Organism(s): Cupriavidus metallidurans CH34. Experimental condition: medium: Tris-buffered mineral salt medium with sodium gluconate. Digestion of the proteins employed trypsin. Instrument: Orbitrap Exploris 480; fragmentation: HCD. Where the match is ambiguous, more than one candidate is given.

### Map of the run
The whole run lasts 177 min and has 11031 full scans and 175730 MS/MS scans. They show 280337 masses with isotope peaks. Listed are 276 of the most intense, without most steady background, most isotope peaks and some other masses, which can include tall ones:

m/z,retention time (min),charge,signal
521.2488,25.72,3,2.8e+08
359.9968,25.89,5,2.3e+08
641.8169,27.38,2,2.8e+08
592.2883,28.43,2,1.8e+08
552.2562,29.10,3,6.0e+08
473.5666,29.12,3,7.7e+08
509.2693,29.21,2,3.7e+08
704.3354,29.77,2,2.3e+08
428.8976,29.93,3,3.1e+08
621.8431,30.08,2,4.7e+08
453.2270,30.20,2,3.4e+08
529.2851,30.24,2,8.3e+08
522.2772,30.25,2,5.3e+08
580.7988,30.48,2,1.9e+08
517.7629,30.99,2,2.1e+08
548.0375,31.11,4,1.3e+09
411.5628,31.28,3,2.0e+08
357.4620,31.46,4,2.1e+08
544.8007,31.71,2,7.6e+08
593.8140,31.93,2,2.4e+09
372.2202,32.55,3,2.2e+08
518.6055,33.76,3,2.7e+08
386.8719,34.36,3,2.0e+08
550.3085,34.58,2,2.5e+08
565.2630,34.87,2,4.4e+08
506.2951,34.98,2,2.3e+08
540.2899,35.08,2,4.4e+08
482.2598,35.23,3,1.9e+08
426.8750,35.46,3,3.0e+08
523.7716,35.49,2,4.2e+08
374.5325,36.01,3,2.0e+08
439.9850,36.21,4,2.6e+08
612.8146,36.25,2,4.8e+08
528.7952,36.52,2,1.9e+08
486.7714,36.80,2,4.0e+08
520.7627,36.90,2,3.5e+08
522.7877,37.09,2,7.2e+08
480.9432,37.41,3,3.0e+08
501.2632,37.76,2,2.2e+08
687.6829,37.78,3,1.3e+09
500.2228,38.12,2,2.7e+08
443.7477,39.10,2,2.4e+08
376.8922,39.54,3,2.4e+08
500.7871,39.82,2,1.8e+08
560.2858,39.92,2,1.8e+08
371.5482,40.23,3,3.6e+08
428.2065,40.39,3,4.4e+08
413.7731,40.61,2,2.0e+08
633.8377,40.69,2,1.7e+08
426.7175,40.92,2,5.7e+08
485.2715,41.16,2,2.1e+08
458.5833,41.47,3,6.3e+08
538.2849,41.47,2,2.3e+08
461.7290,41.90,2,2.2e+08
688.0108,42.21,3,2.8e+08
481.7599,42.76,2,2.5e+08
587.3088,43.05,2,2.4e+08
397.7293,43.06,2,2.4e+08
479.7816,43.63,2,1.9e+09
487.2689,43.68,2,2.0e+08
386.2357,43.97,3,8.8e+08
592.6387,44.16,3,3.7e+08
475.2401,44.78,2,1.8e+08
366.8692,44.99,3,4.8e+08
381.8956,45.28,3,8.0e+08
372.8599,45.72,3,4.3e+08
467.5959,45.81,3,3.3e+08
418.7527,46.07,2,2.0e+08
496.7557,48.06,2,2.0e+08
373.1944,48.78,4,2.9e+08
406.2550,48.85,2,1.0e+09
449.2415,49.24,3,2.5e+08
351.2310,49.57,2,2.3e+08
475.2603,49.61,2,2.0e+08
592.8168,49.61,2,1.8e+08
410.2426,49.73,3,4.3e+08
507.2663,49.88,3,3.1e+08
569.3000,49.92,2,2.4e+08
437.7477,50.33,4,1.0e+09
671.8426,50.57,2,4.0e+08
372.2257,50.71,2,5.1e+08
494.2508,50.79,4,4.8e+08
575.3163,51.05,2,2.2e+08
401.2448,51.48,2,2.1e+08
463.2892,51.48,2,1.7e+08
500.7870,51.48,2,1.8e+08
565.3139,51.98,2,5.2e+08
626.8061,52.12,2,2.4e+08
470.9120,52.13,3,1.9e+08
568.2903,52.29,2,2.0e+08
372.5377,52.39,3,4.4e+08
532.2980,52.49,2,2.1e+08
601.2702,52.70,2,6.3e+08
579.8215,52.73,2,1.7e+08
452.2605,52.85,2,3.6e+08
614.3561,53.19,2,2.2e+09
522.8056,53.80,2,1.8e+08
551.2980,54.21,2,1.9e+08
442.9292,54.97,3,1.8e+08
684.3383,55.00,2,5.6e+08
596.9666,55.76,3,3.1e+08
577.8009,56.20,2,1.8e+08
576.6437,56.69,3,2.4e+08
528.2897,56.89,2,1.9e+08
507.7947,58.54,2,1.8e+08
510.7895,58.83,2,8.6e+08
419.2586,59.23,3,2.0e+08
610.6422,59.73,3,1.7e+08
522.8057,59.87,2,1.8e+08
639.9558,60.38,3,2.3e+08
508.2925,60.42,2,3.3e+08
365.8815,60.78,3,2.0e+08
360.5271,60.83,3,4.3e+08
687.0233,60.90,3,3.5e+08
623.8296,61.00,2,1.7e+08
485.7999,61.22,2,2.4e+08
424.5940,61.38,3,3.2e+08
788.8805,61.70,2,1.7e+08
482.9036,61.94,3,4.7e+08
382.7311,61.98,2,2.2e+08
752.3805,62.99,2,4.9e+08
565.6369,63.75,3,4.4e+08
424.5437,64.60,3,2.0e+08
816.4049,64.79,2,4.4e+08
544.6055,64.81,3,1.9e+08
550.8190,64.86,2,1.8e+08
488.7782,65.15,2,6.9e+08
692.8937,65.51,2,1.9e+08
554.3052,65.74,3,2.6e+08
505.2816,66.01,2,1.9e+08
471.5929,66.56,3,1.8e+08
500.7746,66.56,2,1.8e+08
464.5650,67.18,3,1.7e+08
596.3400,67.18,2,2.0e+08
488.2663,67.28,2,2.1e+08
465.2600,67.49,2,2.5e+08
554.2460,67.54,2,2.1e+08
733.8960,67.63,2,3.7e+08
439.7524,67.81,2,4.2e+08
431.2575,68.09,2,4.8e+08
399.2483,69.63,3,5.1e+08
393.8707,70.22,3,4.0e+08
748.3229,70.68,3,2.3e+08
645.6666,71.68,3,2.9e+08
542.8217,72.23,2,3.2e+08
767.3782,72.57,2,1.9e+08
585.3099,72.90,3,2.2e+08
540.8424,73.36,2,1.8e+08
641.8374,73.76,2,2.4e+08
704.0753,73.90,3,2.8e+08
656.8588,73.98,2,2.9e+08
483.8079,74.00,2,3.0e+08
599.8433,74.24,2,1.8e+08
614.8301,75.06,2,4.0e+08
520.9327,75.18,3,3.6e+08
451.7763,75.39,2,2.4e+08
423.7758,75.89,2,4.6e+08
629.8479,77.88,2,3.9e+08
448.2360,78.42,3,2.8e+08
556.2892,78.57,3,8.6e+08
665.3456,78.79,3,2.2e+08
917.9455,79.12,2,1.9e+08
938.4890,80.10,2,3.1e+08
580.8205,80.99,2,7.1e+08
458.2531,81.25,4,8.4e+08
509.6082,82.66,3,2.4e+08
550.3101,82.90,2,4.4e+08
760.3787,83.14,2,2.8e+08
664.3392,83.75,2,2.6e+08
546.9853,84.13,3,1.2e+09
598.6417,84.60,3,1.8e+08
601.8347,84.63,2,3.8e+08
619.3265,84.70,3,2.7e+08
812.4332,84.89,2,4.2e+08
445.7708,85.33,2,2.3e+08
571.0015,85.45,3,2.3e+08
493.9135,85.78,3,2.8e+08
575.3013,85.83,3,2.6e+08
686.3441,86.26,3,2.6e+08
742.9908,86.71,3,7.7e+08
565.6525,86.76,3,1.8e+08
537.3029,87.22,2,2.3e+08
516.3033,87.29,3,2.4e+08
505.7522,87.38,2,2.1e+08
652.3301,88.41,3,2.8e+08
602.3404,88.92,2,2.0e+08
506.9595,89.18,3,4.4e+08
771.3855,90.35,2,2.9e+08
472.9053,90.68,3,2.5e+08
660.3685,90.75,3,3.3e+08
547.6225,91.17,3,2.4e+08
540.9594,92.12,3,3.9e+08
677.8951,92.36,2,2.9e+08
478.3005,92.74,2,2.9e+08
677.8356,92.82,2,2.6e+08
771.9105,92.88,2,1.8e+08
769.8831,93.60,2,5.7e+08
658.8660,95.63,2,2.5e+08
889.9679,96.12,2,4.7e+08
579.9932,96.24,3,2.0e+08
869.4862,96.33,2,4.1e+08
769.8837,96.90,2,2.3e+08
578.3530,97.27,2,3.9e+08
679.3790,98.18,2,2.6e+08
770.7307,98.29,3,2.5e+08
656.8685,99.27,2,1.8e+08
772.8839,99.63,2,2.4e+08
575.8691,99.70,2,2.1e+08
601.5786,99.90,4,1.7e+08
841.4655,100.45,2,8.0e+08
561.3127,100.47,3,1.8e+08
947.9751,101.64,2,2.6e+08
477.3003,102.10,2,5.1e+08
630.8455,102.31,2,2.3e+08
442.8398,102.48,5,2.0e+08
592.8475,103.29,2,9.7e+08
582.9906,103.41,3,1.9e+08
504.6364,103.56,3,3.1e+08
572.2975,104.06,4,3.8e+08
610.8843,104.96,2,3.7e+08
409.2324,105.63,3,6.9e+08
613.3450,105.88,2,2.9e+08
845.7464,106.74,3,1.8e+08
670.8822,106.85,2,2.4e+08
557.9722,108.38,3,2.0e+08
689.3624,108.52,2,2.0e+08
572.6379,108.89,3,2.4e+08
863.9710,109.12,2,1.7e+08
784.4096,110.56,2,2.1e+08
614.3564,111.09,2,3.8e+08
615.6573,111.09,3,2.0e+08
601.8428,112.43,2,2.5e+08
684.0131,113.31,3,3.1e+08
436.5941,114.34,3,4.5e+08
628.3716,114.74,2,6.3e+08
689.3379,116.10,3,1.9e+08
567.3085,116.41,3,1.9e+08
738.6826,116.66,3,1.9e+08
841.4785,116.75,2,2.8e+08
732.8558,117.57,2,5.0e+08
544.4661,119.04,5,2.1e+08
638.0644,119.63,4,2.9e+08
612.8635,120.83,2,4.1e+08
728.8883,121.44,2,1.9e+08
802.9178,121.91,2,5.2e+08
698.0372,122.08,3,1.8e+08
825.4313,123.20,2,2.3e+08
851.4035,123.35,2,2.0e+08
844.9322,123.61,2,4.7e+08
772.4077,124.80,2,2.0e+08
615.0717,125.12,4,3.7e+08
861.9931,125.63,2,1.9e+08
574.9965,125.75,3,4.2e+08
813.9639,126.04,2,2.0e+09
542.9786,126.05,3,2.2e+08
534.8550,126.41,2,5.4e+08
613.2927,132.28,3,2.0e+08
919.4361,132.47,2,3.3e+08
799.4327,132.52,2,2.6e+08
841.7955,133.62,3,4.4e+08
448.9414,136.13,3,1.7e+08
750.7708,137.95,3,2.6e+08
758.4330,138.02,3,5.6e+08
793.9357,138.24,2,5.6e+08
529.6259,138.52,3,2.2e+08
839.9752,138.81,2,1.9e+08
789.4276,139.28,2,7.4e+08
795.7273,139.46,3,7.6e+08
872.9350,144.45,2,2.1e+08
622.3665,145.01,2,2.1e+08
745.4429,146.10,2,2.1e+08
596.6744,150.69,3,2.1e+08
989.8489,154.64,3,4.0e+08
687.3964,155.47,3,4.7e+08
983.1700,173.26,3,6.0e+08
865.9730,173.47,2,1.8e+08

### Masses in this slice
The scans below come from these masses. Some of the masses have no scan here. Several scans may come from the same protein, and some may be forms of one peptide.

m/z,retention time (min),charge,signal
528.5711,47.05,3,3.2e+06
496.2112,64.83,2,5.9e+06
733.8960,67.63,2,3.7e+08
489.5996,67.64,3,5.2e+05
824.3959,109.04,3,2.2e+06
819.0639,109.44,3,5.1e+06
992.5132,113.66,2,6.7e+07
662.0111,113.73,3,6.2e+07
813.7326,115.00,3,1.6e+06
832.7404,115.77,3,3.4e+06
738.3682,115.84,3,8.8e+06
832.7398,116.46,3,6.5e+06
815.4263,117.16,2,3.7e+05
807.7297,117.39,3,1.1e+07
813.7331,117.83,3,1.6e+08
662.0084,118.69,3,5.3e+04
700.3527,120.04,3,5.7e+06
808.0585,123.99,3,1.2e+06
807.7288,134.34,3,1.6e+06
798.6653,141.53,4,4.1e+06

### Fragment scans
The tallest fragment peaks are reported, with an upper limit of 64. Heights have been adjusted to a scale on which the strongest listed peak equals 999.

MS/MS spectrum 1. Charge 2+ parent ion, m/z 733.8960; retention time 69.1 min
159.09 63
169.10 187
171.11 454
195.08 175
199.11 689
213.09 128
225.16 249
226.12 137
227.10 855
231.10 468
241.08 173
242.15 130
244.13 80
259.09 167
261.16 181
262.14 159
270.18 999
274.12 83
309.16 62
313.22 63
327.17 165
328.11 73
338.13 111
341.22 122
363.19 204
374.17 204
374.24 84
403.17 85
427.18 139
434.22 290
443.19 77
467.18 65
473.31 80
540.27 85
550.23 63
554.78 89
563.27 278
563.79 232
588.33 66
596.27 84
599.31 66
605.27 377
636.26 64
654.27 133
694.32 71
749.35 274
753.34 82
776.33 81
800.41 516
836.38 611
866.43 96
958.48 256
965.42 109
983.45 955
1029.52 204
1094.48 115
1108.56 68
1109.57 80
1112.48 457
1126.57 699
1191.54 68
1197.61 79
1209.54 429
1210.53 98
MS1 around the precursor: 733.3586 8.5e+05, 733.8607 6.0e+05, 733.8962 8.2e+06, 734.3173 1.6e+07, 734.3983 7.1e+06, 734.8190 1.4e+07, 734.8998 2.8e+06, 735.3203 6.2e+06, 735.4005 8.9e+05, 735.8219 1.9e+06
Sequence: GLVAPAGTPDDVINK
Chance of being right: 0.99
Peak annotations:
* 270.18 = b3
* 1126.57 = y11
* 800.41 = y7
* 171.11 = b2
* 958.48 = y9
* 563.79 = y11^2
* 1029.52 = y10
* 261.16 = y2
* 327.17 = PAGT internal
* 427.18 = PDDV internal
* 226.12 = PAG internal
* 341.22 = b4
* 554.78 = y11-H2O^2
* 540.27 = PDDVI internal
* 374.24 = y3
* 473.31 = y4
* 1109.57 = y11-H2O isotope
* 244.13 = y2-NH3
* 1197.61 = y12
* 328.11 = PDD internal
* 1108.56 = y11-H2O
* 588.33 = y5
* 599.31 = y12^2
* 313.22 = a4

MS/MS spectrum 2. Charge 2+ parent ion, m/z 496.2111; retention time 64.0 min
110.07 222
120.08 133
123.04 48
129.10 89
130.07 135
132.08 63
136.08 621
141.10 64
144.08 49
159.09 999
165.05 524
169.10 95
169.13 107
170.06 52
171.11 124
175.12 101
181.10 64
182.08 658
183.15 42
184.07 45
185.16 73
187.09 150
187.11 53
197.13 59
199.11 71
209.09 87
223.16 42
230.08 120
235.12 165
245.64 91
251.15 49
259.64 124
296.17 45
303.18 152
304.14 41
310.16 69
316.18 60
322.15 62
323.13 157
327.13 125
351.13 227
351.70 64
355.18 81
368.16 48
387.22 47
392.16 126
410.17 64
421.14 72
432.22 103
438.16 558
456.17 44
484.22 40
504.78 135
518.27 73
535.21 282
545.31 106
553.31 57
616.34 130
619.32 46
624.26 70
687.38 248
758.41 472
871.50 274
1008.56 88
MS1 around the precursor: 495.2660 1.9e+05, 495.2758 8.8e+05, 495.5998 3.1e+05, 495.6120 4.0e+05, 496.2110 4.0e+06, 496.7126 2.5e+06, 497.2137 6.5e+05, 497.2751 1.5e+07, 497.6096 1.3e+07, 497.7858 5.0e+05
Sequence: EPNDPAWY
Chance of being right: 0.60
Peak annotations:
* 159.09 = immonium W
* 182.08 = y1
* 136.08 = immonium Y
* 438.16 = b4-H2O
* 535.21 = b5-H2O
* 323.13 = b3-H2O
* 327.13 = PND internal
* 209.09 = b2-H2O
* 355.18 = PAW internal
* 199.11 = a2
* 624.26 = b6
* 368.16 = y2
* 456.17 = b4

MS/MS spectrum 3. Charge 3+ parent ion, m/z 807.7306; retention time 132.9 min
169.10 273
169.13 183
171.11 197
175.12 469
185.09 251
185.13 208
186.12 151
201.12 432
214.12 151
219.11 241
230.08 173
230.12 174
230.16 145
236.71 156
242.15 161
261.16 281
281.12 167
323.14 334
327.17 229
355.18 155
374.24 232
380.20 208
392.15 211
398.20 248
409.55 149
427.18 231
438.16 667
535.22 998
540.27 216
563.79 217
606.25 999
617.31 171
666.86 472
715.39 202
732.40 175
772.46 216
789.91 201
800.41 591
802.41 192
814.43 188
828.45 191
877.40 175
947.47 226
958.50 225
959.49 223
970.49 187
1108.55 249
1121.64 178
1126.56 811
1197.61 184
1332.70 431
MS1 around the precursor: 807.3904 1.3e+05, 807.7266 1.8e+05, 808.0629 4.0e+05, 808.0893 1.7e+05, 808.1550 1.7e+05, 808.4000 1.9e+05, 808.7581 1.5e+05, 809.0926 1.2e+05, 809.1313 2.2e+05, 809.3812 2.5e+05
Sequence: (-18.01)-EPNDPAWYGLVAPAGTPDDVINK
Chance of being right: 0.40
Peak annotations:
* 606.25 = b6
* 535.22 = b5
* 1126.56 = y11
* 438.16 = b4
* 800.41 = y7
* 323.14 = b3
* 261.16 = y2
* 169.10 = PA internal
* 1108.55 = y11-H2O
* 374.24 = y3
* 427.18 = PDDV internal
* 327.17 = PAGT internal
* 958.50 = y9
* 563.79 = y11^2
* 540.27 = PDDVI internal
* 171.11 = GL internal
* 1197.61 = y12
* 230.12 = AGT internal
* 230.08 = ND internal

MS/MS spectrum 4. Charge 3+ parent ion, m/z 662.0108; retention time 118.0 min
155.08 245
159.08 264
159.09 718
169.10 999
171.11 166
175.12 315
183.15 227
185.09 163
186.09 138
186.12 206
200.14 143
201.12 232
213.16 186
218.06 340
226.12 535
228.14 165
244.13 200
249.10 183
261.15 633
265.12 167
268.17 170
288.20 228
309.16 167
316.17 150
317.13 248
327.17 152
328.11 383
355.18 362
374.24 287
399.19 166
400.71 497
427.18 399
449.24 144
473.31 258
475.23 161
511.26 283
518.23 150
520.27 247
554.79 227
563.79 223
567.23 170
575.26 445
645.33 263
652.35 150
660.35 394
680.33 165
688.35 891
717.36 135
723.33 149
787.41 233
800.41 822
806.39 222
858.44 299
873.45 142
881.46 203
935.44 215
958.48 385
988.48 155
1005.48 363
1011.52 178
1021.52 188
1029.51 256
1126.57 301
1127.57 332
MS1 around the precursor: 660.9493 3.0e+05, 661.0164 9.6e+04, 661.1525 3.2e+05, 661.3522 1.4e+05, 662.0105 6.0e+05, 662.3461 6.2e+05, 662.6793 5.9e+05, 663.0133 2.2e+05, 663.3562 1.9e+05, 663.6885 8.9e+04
Relative to scan 1, the neutral mass is about 517.23 Da heavier. Shared peaks include that scan's y2, y3, y4, y7, y9, y10, y11 and y11^2. Moved by the same mass: that scan's b2 to 688.35 (b6 here), b3 to 787.41 (b7 here), b4 to 858.44 (b8 here).
Sequence: PAWYGLVAPAGTPDDVINK
Chance of being right: 0.99
Peak annotations:
* 169.10 = b2
* 688.35 = b6
* 800.41 = y7
* 159.09 = immonium W
* 261.15 = y2
* 226.12 = PAG internal
* 400.71 = y7^2
* 575.26 = b5
* 427.18 = PDDV internal
* 660.35 = a6
* 958.48 = y9
* 328.11 = PDD internal
* 355.18 = b3
* 1126.57 = y11
* 858.44 = b8
* 374.24 = y3
* 159.08 = GT internal
* 473.31 = y4
* 1029.51 = y10
* 787.41 = b7
* 554.79 = y11-H2O^2
* 563.79 = y11^2
* 244.13 = y2-NH3
* 213.16 = LV internal
* 1011.52 = y10-H2O
* 268.17 = VAP internal
* 171.11 = GL internal
* 228.14 = IN internal
* 518.23 = b4
* 200.14 = IN-CO internal

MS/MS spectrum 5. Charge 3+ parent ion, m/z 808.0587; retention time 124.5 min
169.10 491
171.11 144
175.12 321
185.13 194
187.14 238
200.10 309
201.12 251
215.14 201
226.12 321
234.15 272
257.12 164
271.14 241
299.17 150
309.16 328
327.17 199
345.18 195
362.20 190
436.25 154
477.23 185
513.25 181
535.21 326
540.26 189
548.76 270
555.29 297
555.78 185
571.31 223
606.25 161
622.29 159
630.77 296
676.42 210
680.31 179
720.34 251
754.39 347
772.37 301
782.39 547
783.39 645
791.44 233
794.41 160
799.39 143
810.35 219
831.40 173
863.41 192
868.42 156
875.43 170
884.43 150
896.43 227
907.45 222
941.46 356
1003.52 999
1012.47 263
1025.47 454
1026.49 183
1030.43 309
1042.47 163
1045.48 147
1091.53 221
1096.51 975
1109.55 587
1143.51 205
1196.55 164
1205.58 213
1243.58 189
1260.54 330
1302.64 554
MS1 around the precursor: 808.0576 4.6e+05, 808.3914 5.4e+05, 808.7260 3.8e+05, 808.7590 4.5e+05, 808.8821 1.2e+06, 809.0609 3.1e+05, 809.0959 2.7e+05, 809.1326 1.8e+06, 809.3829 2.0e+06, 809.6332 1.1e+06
Sequence: EPNDPAWYGLVAPAGTPDDVIN(-17.03)K
Chance of being right: 0.35
Peak annotations:
* 783.39 = y7
* 1109.55 = y11
* 941.46 = y9
* 535.21 = b5-H2O
* 226.12 = y2-H2O
* 1030.43 = b9
* 555.29 = y11^2
* 571.31 = y5
* 1091.53 = y11-H2O
* 810.35 = b7
* 1143.51 = b10
* 327.17 = PAGT internal
* 606.25 = b6-H2O
* 884.43 = y8

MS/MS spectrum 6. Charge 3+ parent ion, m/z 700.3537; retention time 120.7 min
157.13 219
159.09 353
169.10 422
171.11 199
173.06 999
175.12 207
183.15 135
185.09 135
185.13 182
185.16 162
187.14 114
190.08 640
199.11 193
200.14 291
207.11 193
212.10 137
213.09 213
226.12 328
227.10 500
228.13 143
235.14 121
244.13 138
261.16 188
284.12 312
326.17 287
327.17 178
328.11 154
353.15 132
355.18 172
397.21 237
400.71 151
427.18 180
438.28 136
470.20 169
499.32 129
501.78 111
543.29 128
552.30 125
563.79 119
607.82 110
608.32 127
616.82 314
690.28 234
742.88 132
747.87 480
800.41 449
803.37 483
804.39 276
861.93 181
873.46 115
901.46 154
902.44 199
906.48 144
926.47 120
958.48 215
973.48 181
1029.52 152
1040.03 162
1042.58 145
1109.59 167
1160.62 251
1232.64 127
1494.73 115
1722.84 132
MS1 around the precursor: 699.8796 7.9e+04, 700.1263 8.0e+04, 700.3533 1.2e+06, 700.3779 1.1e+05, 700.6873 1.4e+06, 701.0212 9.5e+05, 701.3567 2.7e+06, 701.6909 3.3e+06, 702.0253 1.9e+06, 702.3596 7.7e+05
Against scan 4, this peptide measures about 115.03 Da heavier. Recurring here: that scan's y2, y7, y7^2, y9, y10 and y11^2. Shifted by that mass: that scan's b2 to 284.12 (b3 here), b3 to 470.20 (b4 here), b5 to 690.28 (b6 here), b6 to 803.37 (b7 here), b7 to 902.44 (b8 here).
Sequence: DPAWYGLVAPAGTPDDVINK
Chance of being right: 0.99
Peak annotations:
* 803.37 = b7
* 800.41 = y7
* 159.09 = immonium W
* 226.12 = PAG internal
* 284.12 = b3
* 690.28 = b6
* 958.48 = y9
* 213.09 = b2
* 902.44 = b8
* 261.16 = y2
* 973.48 = b9
* 427.18 = PDDV internal
* 327.17 = PAGT internal
* 355.18 = PAW internal
* 470.20 = b4
* 901.46 = y8
* 328.11 = PDD internal
* 1029.52 = y10
* 400.71 = y7^2
* 244.13 = y2-NH3
* 185.09 = a2
* 563.79 = y11^2

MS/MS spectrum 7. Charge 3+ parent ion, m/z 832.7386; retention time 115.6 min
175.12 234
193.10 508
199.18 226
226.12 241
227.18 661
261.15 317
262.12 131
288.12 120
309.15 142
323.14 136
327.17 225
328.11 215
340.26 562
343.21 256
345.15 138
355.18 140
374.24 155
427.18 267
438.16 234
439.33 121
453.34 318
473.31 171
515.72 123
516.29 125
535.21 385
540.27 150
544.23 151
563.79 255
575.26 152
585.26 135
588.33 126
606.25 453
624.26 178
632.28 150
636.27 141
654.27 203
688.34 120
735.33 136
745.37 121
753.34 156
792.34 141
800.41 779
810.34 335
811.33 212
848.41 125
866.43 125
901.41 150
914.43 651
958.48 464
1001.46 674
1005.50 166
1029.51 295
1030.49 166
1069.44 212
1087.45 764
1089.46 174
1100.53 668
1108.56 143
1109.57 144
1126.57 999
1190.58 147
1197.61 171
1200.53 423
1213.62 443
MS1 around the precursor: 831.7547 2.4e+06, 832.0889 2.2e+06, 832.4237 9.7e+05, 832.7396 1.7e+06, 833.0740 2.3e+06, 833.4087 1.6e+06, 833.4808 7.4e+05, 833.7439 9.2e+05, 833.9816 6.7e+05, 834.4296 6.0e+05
Sequence: no reliable match

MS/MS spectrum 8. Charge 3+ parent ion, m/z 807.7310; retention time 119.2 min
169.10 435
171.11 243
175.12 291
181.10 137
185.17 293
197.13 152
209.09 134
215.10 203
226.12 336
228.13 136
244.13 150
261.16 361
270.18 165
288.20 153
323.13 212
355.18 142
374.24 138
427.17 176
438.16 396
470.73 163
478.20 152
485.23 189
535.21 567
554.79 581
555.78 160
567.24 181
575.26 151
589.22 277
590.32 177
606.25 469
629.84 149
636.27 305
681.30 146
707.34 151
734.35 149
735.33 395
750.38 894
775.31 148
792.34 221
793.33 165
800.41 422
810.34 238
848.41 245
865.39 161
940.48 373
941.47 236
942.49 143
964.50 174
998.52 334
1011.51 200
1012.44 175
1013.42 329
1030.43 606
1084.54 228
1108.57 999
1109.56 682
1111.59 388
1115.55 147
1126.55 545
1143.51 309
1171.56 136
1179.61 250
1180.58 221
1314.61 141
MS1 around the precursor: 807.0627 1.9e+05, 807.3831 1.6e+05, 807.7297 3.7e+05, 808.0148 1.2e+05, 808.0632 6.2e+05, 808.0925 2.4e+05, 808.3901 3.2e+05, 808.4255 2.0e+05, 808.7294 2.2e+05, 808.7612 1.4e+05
Sequence: EPNDPAWYGLVAPAGT(-18.01)PDDVINK
Chance of being right: 0.40
Peak annotations:
* 1108.57 = y11
* 1030.43 = b9
* 554.79 = y11^2
* 535.21 = b5-H2O
* 606.25 = b6-H2O
* 169.10 = PA internal
* 800.41 = y7
* 438.16 = b4-H2O
* 940.48 = y9
* 261.16 = y2
* 226.12 = PAG internal
* 1013.42 = b9-NH3
* 1143.51 = b10
* 1179.61 = y12
* 171.11 = GL internal
* 810.34 = b7
* 792.34 = b7-H2O
* 323.13 = b3-H2O
* 215.10 = DV internal
* 1011.51 = y10
* 793.33 = b7-NH3
* 470.73 = y9^2
* 575.26 = PAWYG internal
* 244.13 = y2-NH3
* 681.30 = PNDPAW internal
* 355.18 = PAW internal
* 374.24 = y3
* 181.10 = T(-18.01)P internal
* 228.13 = IN internal
* 209.09 = b2-H2O

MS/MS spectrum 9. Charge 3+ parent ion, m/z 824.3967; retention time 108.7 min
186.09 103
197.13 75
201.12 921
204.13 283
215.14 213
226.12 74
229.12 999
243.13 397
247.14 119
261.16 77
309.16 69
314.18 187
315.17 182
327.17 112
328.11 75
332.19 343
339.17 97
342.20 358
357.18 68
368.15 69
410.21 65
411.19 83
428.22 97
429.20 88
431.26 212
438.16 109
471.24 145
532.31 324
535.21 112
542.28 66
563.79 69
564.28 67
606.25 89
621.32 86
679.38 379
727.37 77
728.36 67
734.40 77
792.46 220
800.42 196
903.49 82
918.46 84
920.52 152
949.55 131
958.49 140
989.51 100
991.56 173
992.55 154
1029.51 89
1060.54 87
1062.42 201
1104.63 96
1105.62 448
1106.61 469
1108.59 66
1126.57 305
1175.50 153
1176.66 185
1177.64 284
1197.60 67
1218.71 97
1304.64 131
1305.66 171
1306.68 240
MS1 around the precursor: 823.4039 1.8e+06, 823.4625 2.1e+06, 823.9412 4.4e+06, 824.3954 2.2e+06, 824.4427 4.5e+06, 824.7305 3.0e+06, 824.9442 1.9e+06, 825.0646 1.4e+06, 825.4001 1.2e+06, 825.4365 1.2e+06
Sequence: EPNDPAW(+31.99)YGLVAPAGTPDDVINK
Chance of being right: 0.40
Peak annotations:
* 1126.57 = y11
* 1062.42 = b9
* 800.42 = y7
* 1175.50 = b10
* 471.24 = y9-NH3^2
* 958.49 = y9
* 535.21 = b5-H2O
* 438.16 = b4-H2O
* 1029.51 = y10
* 606.25 = b6-H2O
* 261.16 = y2
* 563.79 = y11^2
* 1197.60 = y12
* 1108.59 = y11-H2O

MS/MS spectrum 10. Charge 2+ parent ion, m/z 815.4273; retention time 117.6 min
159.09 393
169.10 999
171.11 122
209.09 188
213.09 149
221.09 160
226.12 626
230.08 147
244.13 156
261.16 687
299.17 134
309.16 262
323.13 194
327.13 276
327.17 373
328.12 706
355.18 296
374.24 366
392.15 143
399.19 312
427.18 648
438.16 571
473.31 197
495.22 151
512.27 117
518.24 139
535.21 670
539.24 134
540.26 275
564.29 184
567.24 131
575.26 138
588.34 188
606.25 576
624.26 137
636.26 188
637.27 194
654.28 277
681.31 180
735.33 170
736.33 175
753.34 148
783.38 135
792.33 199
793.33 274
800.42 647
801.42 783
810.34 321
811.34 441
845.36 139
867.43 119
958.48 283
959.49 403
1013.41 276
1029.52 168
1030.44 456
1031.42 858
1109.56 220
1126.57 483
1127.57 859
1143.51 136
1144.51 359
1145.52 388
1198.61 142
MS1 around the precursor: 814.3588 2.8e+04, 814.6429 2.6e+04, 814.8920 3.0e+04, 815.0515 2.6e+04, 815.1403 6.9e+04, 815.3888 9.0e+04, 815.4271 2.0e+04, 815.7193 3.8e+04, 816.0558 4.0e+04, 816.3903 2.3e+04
Against scan 1, the neutral mass is about 163.06 Da heavier. Recurring here: that scan's y2, y3, y4, y5, y7, y9, y10 and y11.
Sequence: YGLVAPAGTPDDVINK
Chance of being right: 0.99
Peak annotations:
* 261.16 = y2
* 800.42 = y7
* 1126.57 = y11
* 374.24 = y3
* 958.48 = y9
* 473.31 = y4
* 588.34 = y5
* 1029.52 = y10
* 221.09 = b2
* 244.13 = y2-NH3
* 783.38 = y7-NH3

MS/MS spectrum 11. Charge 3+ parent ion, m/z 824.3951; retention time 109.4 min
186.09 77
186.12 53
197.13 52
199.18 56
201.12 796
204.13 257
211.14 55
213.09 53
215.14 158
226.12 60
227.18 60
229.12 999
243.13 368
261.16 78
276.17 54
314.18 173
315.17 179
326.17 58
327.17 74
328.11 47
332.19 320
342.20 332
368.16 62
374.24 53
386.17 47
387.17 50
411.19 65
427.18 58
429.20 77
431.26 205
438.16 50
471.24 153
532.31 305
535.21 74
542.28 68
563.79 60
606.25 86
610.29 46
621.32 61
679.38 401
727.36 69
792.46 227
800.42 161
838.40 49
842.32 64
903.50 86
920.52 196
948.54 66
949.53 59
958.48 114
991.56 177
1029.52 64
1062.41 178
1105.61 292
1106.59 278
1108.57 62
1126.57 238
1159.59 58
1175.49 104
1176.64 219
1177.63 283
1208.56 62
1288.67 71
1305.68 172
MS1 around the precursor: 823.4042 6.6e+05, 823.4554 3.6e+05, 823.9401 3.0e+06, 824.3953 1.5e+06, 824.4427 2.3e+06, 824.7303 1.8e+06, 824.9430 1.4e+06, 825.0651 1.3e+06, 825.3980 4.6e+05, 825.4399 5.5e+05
Sequence: EPNDPAW(+31.99)YGLVAPAGTPDDVINK
Chance of being right: 0.40
Peak annotations:
* 1126.57 = y11
* 1062.41 = b9
* 800.42 = y7
* 958.48 = y9
* 1175.49 = b10
* 606.25 = b6-H2O
* 261.16 = y2
* 535.21 = b5-H2O
* 1029.52 = y10
* 842.32 = b7
* 1108.57 = y11-H2O
* 563.79 = y11^2
* 374.24 = y3
* 438.16 = b4-H2O

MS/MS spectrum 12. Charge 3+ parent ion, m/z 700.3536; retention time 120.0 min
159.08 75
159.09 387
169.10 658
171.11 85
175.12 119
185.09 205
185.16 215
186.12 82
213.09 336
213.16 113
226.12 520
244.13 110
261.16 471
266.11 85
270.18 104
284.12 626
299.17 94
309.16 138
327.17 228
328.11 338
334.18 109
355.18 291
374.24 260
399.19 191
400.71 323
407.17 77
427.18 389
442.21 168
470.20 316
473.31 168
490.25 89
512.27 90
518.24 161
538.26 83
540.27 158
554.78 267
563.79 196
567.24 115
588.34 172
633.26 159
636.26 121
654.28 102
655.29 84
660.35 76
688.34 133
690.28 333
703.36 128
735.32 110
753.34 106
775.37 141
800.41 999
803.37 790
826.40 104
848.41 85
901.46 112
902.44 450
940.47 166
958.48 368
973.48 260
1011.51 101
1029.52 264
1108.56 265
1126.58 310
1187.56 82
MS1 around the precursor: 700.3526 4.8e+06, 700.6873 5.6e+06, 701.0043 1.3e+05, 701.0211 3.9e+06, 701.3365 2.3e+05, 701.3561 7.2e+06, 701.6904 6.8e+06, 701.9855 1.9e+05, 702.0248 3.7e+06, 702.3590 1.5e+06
The same precursor as scan 6. Recurring here: scan 6's b9, y2, y7, y7^2, y8, y9, y10 and y11^2.
Sequence: DPAWYGLVAPAGTPDDVINK
Chance of being right: 0.99
Peak annotations:
* 800.41 = y7
* 803.37 = b7
* 169.10 = PA internal
* 284.12 = b3
* 226.12 = PAG internal
* 261.16 = y2
* 902.44 = b8
* 427.18 = PDDV internal
* 159.09 = immonium W
* 958.48 = y9
* 328.11 = PDD internal
* 213.09 = b2
* 690.28 = b6
* 400.71 = y7^2
* 470.20 = b4
* 1126.58 = y11
* 355.18 = PAW internal
* 554.78 = y11-H2O^2
* 1108.56 = y11-H2O
* 1029.52 = y10
* 374.24 = y3
* 973.48 = b9
* 327.17 = PAGT internal
* 185.16 = LV-CO internal
* 185.09 = a2
* 563.79 = y11^2
* 588.34 = y5
* 473.31 = y4
* 940.47 = y9-H2O
* 518.24 = PAWY internal
* 633.26 = b5
* 540.27 = PDDVI internal
* 775.37 = a7
* 688.34 = PAWYGL internal
* 703.36 = y6
* 213.16 = LV internal
* 901.46 = y8
* 244.13 = y2-NH3
* 270.18 = GLV internal
* 1011.51 = y10-H2O
* 171.11 = GL internal
* 266.11 = b3-H2O
* 407.17 = WYG internal
* 159.08 = GT internal

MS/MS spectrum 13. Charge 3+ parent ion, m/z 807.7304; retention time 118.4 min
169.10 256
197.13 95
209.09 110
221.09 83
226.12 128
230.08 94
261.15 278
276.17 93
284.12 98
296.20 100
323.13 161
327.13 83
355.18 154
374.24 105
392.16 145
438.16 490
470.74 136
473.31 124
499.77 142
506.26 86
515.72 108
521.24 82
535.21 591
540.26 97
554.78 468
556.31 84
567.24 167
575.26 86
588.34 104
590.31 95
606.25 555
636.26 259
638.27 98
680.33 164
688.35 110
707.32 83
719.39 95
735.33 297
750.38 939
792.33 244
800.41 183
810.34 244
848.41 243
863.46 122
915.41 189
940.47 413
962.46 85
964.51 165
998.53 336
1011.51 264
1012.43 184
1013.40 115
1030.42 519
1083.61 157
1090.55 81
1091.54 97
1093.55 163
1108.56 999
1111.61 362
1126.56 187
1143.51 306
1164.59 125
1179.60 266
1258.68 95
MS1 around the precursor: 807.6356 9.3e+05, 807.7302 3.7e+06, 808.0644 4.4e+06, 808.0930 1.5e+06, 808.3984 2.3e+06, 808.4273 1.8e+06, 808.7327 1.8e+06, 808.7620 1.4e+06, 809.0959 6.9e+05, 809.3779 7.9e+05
Against scan 12, the neutral mass is about 322.13 Da heavier. Recurring here: that scan's y2, y3, y4, y5 and y7.
Sequence: EPNDPAWYGLVAPAGT(-18.01)PDDVINK
Chance of being right: 0.85
Peak annotations:
* 1108.56 = y11
* 535.21 = b5-H2O
* 606.25 = b6-H2O
* 1030.42 = b9
* 438.16 = b4-H2O
* 554.78 = y11^2
* 940.47 = y9
* 1143.51 = b10
* 261.15 = y2
* 1179.60 = y12
* 1011.51 = y10
* 169.10 = PA internal
* 792.33 = b7-H2O
* 810.34 = b7
* 800.41 = y7
* 323.13 = b3-H2O
* 355.18 = PAW internal
* 470.74 = y9^2
* 226.12 = PAG internal
* 473.31 = y4
* 1013.40 = b9-NH3
* 209.09 = b2-H2O
* 688.35 = PAWYGL internal
* 374.24 = y3
* 588.34 = y5
* 284.12 = DPA internal
* 1091.54 = y11-NH3
* 540.26 = PDDVI internal
* 230.08 = ND internal
* 506.26 = y10^2
* 575.26 = PAWYG internal
* 327.13 = PND internal
* 221.09 = YG internal
* 521.24 = PAGT(-18.01)PD internal
* 1090.55 = y11-H2O

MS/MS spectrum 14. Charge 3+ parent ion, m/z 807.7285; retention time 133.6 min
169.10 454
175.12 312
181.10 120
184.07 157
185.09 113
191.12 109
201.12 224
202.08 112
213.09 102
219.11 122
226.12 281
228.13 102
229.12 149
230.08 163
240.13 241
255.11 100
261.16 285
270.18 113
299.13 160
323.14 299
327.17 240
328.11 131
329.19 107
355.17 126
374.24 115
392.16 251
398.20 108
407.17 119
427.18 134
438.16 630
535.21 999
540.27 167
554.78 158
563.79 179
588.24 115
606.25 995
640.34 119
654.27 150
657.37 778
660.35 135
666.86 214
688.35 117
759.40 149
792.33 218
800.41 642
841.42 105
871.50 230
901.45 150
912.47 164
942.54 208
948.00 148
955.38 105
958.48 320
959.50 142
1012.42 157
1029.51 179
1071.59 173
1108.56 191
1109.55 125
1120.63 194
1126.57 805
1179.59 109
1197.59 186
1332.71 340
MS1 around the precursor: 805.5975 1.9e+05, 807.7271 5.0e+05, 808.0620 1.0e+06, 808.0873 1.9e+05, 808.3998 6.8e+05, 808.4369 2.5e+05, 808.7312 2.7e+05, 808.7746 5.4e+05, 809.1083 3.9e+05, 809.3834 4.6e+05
The same precursor as scan 13, but 15 min later. A modification may sit on another residue here, which would move the fragments between the two sites. Shared peaks include that scan's y2, y3 and y7.
Sequence: (-18.01)-EPNDPAWYGLVAPAGTPDDVINK
Chance of being right: 0.75
Peak annotations:
* 535.21 = b5
* 606.25 = b6
* 1126.57 = y11
* 800.41 = y7
* 438.16 = b4
* 169.10 = PA internal
* 958.48 = y9
* 323.14 = b3
* 261.16 = y2
* 226.12 = PAG internal
* 240.13 = APA internal
* 327.17 = PAGT internal
* 792.33 = b7
* 1108.56 = y11-H2O
* 1197.59 = y12
* 1029.51 = y10
* 563.79 = y11^2
* 540.27 = PDDVI internal
* 230.08 = ND internal
* 554.78 = y11-H2O^2
* 1012.42 = b9
* 901.45 = y8
* 427.18 = PDDV internal
* 328.11 = PDD internal
* 355.17 = PAW internal
* 1109.55 = y11-NH3
* 181.10 = a2
* 407.17 = WYG internal
* 640.34 = y13-NH3^2
* 588.24 = b6-H2O
* 374.24 = y3
* 270.18 = GLV internal
* 185.09 = DP-CO internal
* 202.08 = ND-CO internal
* 1179.59 = y12-H2O
* 955.38 = b8
* 213.09 = DP internal
* 228.13 = IN internal

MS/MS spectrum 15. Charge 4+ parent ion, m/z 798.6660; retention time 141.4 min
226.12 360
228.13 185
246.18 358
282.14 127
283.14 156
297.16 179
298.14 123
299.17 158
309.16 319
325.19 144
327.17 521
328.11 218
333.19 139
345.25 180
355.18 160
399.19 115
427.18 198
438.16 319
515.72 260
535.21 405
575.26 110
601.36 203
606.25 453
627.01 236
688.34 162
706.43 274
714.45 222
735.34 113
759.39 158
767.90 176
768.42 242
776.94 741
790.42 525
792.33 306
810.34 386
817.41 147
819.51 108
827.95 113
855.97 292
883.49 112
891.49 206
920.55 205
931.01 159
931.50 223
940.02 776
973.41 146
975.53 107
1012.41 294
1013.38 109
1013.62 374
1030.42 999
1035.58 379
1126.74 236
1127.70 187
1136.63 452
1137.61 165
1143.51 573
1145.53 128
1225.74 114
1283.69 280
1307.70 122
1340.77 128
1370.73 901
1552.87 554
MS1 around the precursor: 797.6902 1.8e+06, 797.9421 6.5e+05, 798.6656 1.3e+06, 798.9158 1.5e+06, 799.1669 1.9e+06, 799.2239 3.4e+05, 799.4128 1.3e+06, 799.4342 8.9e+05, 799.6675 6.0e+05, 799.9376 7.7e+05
Relative to scan 13, the neutral mass is about 770.47 Da heavier. Shared peaks include that scan's b7, b9 and b10. Shifted by that mass, divided by the ion's charge: that scan's y9^2 to 855.97 (y16^2 here), y10^2 to 891.49 (y17^2 here), y11^2 to 940.02 (y18^2 here).
Sequence: EPNDPAWYGLVAPAGTPDDVINK(+57.02)LNAAVVK
Chance of being right: 0.70
Peak annotations:
* 1030.42 = b9
* 940.02 = y18^2
* 776.94 = y14^2
* 1143.51 = b10
* 1552.87 = y14
* 327.17 = PAGT internal
* 606.25 = b6-H2O
* 535.21 = b5-H2O
* 810.34 = b7
* 1013.62 = y9
* 226.12 = PAG internal
* 246.18 = y2
* 438.16 = b4-H2O
* 792.33 = b7-H2O
* 1012.41 = b9-H2O
* 855.97 = y16^2
* 768.42 = y14-NH3^2
* 627.01 = y18^3
* 931.50 = y18-NH3^2
* 714.45 = y7
* 328.11 = PDD internal
* 891.49 = y17^2
* 601.36 = y6
* 427.18 = PDDV internal
* 228.13 = IN internal
* 345.25 = y3
* 297.16 = APAG internal
* 688.34 = PAWYGL internal
* 355.18 = PAW internal
* 931.01 = y18-H2O^2
* 299.17 = LNA internal
* 973.41 = b8
* 575.26 = PAWYG internal
* 975.53 = y19^2

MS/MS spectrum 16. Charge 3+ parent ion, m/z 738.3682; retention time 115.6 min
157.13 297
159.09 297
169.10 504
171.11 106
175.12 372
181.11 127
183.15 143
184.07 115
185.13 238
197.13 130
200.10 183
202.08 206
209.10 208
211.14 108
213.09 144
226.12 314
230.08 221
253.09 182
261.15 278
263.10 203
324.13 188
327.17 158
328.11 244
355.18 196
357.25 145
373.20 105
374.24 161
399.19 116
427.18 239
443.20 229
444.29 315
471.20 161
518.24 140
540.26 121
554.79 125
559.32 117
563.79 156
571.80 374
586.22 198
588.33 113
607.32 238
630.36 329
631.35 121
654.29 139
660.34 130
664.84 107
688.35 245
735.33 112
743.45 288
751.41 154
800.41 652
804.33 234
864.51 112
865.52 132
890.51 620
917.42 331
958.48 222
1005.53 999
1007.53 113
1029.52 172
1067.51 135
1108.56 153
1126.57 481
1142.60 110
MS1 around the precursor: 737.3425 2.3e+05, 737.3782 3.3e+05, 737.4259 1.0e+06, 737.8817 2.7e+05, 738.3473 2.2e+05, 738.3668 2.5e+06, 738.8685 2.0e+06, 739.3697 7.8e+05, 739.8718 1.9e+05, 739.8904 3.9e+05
Against scan 6, the neutral mass is about 114.04 Da heavier. The peaks in common include that scan's y2, y7, y9, y10 and y11^2. Moved by the same mass: scan 6's b6 to 804.33 (b7 here), b7 to 917.42 (b8 here).
Sequence: NDPAWYGLVAPAGTPDDVINK
Chance of being right: 0.99
Peak annotations:
* 800.41 = y7
* 1126.57 = y11
* 917.42 = b8
* 226.12 = PAG internal
* 159.09 = immonium W
* 261.15 = y2
* 328.11 = PDD internal
* 427.18 = PDDV internal
* 804.33 = b7
* 958.48 = y9
* 230.08 = b2
* 202.08 = a2
* 355.18 = PAW internal
* 1029.52 = y10
* 374.24 = y3
* 563.79 = y11^2
* 1108.56 = y11-H2O
* 518.24 = PAWY internal
* 554.79 = y11-H2O^2
* 540.26 = PDDVI internal
* 588.33 = y5

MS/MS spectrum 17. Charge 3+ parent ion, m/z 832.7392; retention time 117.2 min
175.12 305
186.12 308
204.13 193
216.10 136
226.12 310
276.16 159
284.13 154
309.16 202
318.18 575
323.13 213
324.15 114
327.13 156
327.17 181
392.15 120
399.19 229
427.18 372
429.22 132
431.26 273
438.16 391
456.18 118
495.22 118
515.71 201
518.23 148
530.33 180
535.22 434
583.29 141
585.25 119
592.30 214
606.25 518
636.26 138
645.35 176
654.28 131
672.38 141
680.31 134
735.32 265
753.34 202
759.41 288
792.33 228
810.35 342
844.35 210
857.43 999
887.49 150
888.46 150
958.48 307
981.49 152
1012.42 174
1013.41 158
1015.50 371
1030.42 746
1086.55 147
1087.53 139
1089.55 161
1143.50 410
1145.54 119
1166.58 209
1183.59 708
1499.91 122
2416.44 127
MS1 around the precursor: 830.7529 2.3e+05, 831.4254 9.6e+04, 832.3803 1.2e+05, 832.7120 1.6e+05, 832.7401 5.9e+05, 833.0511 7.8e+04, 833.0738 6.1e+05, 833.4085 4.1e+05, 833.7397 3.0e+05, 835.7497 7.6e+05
Sequence: unassigned

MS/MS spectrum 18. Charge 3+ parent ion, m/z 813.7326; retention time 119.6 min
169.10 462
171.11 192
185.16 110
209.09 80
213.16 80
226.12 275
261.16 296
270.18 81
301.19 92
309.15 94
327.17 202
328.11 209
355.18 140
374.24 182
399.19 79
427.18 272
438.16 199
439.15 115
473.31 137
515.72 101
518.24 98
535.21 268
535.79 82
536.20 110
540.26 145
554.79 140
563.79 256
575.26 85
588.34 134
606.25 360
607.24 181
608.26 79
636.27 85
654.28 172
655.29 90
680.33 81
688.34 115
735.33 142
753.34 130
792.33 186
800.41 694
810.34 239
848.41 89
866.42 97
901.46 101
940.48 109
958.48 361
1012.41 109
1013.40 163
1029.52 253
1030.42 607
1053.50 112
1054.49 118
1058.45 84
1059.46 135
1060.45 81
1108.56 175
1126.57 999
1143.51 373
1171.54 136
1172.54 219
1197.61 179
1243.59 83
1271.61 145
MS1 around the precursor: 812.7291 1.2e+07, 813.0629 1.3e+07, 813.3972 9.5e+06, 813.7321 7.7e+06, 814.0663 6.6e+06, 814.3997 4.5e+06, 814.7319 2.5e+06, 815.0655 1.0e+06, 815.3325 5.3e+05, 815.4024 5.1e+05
Relative to scan 13, this peptide measures about 18.01 Da heavier. Recurring here: scan 13's b7, b9, b10, y2, y3, y4, y5 and y7. Shifted by that mass, divided by the ion's charge: that scan's y9 to 958.48, y10 to 1029.52, y11 to 1126.57, y11^2 to 563.79, y12 to 1197.61.
Sequence: EPNDPAWYGLVAPAGTPDDVINK
Chance of being right: 0.99
Peak annotations:
* 1126.57 = y11
* 800.41 = y7
* 1030.42 = b9
* 169.10 = PA internal
* 1143.51 = b10
* 958.48 = y9
* 606.25 = b6-H2O
* 261.16 = y2
* 226.12 = PAG internal
* 427.18 = PDDV internal
* 535.21 = b5-H2O
* 563.79 = y11^2
* 1029.52 = y10
* 810.34 = b7
* 328.11 = PDD internal
* 327.17 = PAGT internal
* 438.16 = b4-H2O
* 171.11 = GL internal
* 792.33 = b7-H2O
* 374.24 = y3
* 1197.61 = y12
* 1108.56 = y11-H2O
* 1013.40 = b9-NH3
* 540.26 = PDDVI internal
* 554.79 = y11-H2O^2
* 355.18 = PAW internal
* 473.31 = y4
* 588.34 = y5
* 688.34 = PAWYGL internal
* 439.15 = b4-NH3
* 536.20 = b5-NH3
* 185.16 = LV-CO internal
* 1012.41 = b9-H2O
* 940.48 = y9-H2O
* 901.46 = y8
* 518.24 = PAWY internal
* 270.18 = GLV internal
* 209.09 = b2-H2O
* 213.16 = LV internal

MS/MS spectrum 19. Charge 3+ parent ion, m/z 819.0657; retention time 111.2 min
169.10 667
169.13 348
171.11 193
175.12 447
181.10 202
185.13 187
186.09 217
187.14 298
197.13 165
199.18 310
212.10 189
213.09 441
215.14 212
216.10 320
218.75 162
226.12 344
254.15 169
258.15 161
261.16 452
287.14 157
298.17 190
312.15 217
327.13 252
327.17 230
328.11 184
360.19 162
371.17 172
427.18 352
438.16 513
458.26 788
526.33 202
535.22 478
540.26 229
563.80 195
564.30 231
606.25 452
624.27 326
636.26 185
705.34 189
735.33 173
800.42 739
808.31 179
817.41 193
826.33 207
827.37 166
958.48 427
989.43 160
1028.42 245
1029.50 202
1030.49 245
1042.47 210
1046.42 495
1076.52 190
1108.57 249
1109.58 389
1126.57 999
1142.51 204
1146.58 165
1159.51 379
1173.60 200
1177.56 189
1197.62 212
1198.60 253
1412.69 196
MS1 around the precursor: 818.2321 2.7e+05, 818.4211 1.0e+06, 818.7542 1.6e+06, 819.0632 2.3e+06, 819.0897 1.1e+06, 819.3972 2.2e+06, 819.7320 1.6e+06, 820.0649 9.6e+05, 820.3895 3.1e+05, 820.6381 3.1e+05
Sequence: EPNDPAW(+15.99)YGLVAPAGTPDDVINK
Chance of being right: 0.40
Peak annotations:
* 1126.57 = y11
* 800.42 = y7
* 438.16 = b4-H2O
* 1046.42 = b9
* 535.22 = b5-H2O
* 606.25 = b6-H2O
* 261.16 = y2
* 958.48 = y9
* 1159.51 = b10
* 427.18 = PDDV internal
* 226.12 = PAG internal
* 624.27 = b6
* 1108.57 = y11-H2O
* 1028.42 = b9-H2O
* 564.30 = y11^2 isotope
* 327.17 = PAGT internal
* 540.26 = PDDVI internal
* 1197.62 = y12
* 826.33 = b7
* 563.80 = y11^2
* 328.11 = PDD internal
* 808.31 = b7-H2O
* 371.17 = PAW(+15.99) internal

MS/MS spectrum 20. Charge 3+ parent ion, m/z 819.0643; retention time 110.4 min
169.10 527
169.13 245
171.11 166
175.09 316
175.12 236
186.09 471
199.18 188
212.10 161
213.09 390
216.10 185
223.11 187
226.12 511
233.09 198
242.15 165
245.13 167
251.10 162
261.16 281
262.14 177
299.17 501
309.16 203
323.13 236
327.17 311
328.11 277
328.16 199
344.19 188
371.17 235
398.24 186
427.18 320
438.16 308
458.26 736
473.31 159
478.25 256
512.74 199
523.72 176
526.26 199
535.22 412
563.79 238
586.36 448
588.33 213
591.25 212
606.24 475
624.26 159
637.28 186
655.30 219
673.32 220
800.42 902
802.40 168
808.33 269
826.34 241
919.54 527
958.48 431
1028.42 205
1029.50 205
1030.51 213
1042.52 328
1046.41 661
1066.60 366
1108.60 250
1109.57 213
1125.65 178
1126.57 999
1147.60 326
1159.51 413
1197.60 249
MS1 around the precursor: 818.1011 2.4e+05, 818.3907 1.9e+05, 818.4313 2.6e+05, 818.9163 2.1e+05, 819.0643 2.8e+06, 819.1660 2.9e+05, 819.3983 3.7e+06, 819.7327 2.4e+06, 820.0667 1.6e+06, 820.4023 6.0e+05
Relative to scan 18, this peptide measures about 16.00 Da heavier. The peaks in common include that scan's y4, y5, y7, y9, y10, y11, y11^2 and y12. Moved by the same mass: scan 18's b7 to 826.34, b9 to 1046.41, b10 to 1159.51.
Sequence: EPNDPAW(+15.99)YGLVAPAGTPDDVINK
Chance of being right: 0.75
Peak annotations:
* 1126.57 = y11
* 800.42 = y7
* 1046.41 = b9
* 226.12 = PAG internal
* 606.24 = b6-H2O
* 958.48 = y9
* 1159.51 = b10
* 535.22 = b5-H2O
* 427.18 = PDDV internal
* 327.17 = PAGT internal
* 438.16 = b4-H2O
* 261.16 = y2
* 328.11 = PDD internal
* 808.33 = b7-H2O
* 1197.60 = y12
* 826.34 = b7
* 563.79 = y11^2
* 323.13 = b3-H2O
* 371.17 = PAW(+15.99) internal
* 588.33 = y5
* 1030.51 = y10 isotope
* 1109.57 = y11-NH3
* 591.25 = PAW(+15.99)YG internal
* 1028.42 = b9-H2O
* 1029.50 = y10
* 624.26 = b6
* 473.31 = y4

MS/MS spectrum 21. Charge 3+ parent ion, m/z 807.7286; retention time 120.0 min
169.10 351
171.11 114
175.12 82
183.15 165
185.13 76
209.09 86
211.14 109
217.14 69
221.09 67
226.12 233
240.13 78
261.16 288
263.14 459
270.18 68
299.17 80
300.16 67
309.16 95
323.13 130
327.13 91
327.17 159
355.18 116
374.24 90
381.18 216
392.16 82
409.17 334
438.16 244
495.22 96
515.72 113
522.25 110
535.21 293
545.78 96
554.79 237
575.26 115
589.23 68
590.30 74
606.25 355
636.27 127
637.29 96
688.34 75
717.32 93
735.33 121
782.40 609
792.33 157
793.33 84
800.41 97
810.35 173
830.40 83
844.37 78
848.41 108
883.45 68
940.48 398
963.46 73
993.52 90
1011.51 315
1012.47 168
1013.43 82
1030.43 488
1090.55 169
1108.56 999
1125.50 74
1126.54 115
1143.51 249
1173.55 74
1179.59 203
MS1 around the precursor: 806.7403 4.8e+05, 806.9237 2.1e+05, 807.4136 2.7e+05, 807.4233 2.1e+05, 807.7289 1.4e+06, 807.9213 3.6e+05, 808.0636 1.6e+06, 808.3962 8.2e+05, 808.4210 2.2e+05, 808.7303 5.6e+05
Sequence: EPNDPAWYGLVAPAGTPD(-18.01)DVINK
Chance of being right: 0.40
Other possibilities: EPNDPAWYGLVAPAGTPDD(-18.01)VINK (0.40)
The peaks do not settle the modification site.
Peak annotations (top candidate):
* 1108.56 = y11
* 782.40 = y7
* 1030.43 = b9
* 940.48 = y9
* 606.25 = b6-H2O
* 169.10 = PA internal
* 409.17 = PD(-18.01)DV internal
* 1011.51 = y10
* 535.21 = b5-H2O
* 261.16 = y2
* 1143.51 = b10
* 438.16 = b4-H2O
* 554.79 = y11^2
* 226.12 = PAG internal
* 1179.59 = y12
* 810.35 = b7
* 1090.55 = y11-H2O
* 327.17 = PAGT internal
* 792.33 = b7-H2O
* 323.13 = b3-H2O
* 355.18 = PAW internal
* 575.26 = PAWYG internal
* 171.11 = GL internal
* 545.78 = y11-H2O^2
* 495.22 = PNDPA internal
* 327.13 = PND internal
* 374.24 = y3
* 209.09 = b2-H2O
* 793.33 = b7-NH3
* 240.13 = APA internal
* 688.34 = PAWYGL internal
* 590.30 = y12^2
* 1125.50 = b10-H2O
* 270.18 = GLV internal
* 883.45 = y8
* 221.09 = YG internal

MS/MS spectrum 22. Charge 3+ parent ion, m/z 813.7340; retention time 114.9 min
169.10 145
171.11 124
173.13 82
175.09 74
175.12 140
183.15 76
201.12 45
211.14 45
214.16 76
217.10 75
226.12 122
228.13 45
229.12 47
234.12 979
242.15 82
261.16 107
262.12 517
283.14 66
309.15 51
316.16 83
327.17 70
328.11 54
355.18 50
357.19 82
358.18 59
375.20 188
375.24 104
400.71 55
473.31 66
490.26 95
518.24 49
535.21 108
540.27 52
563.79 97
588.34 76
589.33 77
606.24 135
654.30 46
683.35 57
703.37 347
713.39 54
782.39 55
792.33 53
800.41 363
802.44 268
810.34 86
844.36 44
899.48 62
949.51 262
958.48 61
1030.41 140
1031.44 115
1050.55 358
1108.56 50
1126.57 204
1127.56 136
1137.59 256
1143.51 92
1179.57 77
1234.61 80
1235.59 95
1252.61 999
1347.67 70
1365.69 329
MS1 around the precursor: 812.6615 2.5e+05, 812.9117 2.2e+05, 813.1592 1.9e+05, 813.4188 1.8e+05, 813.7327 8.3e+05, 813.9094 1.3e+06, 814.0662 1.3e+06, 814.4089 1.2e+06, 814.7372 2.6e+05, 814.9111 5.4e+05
The same precursor as scan 18, but 5 min earlier. The peaks in common include scan 18's b10, y2, y4, y5, y7, y9, y11 and y11^2.
Sequence: EPNDPAWYGLVAPAGTPDDVINK
Chance of being right: 0.90
Peak annotations:
* 800.41 = y7
* 1126.57 = y11
* 1030.41 = b9
* 606.24 = b6-H2O
* 226.12 = PAG internal
* 535.21 = b5-H2O
* 261.16 = y2
* 563.79 = y11^2
* 1143.51 = b10
* 810.34 = b7
* 588.34 = y5
* 327.17 = PAGT internal
* 473.31 = y4
* 958.48 = y9
* 400.71 = y7^2
* 782.39 = y7-H2O
* 328.11 = PDD internal
* 792.33 = b7-H2O
* 355.18 = PAW internal
* 1108.56 = y11-H2O
* 518.24 = PAWY internal

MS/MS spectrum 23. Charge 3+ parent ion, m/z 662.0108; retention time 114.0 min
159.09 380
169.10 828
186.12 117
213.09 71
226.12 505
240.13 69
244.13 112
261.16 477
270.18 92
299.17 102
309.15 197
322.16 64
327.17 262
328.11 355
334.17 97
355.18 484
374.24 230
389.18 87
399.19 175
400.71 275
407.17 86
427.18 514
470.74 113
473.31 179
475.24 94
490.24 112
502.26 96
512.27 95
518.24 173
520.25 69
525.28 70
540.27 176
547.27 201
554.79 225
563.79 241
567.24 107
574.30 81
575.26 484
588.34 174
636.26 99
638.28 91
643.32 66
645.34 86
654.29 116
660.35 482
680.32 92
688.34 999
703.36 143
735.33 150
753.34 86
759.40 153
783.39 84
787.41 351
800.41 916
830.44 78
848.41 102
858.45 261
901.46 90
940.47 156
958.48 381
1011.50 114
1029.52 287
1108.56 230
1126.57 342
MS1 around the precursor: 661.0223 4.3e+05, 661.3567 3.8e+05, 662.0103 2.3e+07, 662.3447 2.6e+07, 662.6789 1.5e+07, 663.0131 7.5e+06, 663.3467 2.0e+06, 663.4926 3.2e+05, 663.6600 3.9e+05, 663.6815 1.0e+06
The same precursor as scan 4, but 4 min earlier. Recurring here: scan 4's y3, y4, y7, y7^2, y9, y10, y11 and y11^2.
Sequence: PAWYGLVAPAGTPDDVINK
Chance of being right: 0.99
Peak annotations:
* 688.34 = b6
* 800.41 = y7
* 169.10 = b2
* 427.18 = PDDV internal
* 226.12 = PAG internal
* 575.26 = b5
* 355.18 = b3
* 660.35 = a6
* 261.16 = y2
* 958.48 = y9
* 159.09 = immonium W
* 328.11 = PDD internal
* 787.41 = b7
* 1126.57 = y11
* 1029.52 = y10
* 400.71 = y7^2
* 327.17 = PAGT internal
* 858.45 = b8
* 563.79 = y11^2
* 374.24 = y3
* 1108.56 = y11-H2O
* 554.79 = y11-H2O^2
* 547.27 = a5
* 473.31 = y4
* 540.27 = PDDVI internal
* 588.34 = y5
* 518.24 = b4
* 940.47 = y9-H2O
* 703.36 = y6
* 470.74 = y9-H2O^2
* 244.13 = y2-NH3
* 490.24 = a4
* 334.17 = YGL internal
* 270.18 = GLV internal
* 901.46 = y8
* 407.17 = WYG internal
* 783.39 = y7-NH3
* 213.09 = PD internal
* 520.25 = WYGL internal
* 240.13 = APA internal

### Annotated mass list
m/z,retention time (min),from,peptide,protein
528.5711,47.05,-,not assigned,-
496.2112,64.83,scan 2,EPNDPAWY (uncertain),"bug, if the peptide is right"
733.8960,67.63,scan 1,GLVAPAGTPDDVINK,bug
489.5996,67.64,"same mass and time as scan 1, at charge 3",GLVAPAGTPDDVINK,bug
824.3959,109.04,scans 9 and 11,EPNDPAW(+31.99)YGLVAPAGTPDDVINK (only a guess),"bug, if the peptide is right"
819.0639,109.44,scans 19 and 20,EPNDPAW(+15.99)YGLVAPAGTPDDVINK (uncertain),"bug, if the peptide is right"
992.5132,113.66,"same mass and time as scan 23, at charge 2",PAWYGLVAPAGTPDDVINK,bug
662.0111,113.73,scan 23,PAWYGLVAPAGTPDDVINK,bug
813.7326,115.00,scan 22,EPNDPAWYGLVAPAGTPDDVINK,bug
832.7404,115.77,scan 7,not assigned,-
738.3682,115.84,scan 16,NDPAWYGLVAPAGTPDDVINK,bug
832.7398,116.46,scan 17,not assigned,-
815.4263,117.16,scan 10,YGLVAPAGTPDDVINK,bug
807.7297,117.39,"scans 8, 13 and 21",EPNDPAWYGLVAPAGT(-18.01)PDDVINK,bug
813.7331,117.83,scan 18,EPNDPAWYGLVAPAGTPDDVINK,bug
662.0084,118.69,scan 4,PAWYGLVAPAGTPDDVINK,bug
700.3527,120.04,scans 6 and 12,DPAWYGLVAPAGTPDDVINK,bug
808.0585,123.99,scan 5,EPNDPAWYGLVAPAGTPDDVIN(-17.03)K (only a guess),"bug, if the peptide is right"
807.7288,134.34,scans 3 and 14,(-18.01)-EPNDPAWYGLVAPAGTPDDVINK (uncertain),"bug, if the peptide is right"
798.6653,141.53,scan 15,EPNDPAWYGLVAPAGTPDDVINK(+57.02)LNAAVVK (uncertain),"bug, if the peptide is right"

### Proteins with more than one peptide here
- Scans 1, 4, 6, 10, 12, 13, 16, 18, 21, 22 and 23: 6 peptides of Extra-cytoplasmic Solute Receptor protein (bug, Q1LR19). These scans cover residues 247-269 of its 326 residues. Scans 2, 3, 5, 8, 9, 11, 14, 15, 19 and 20 may belong here too.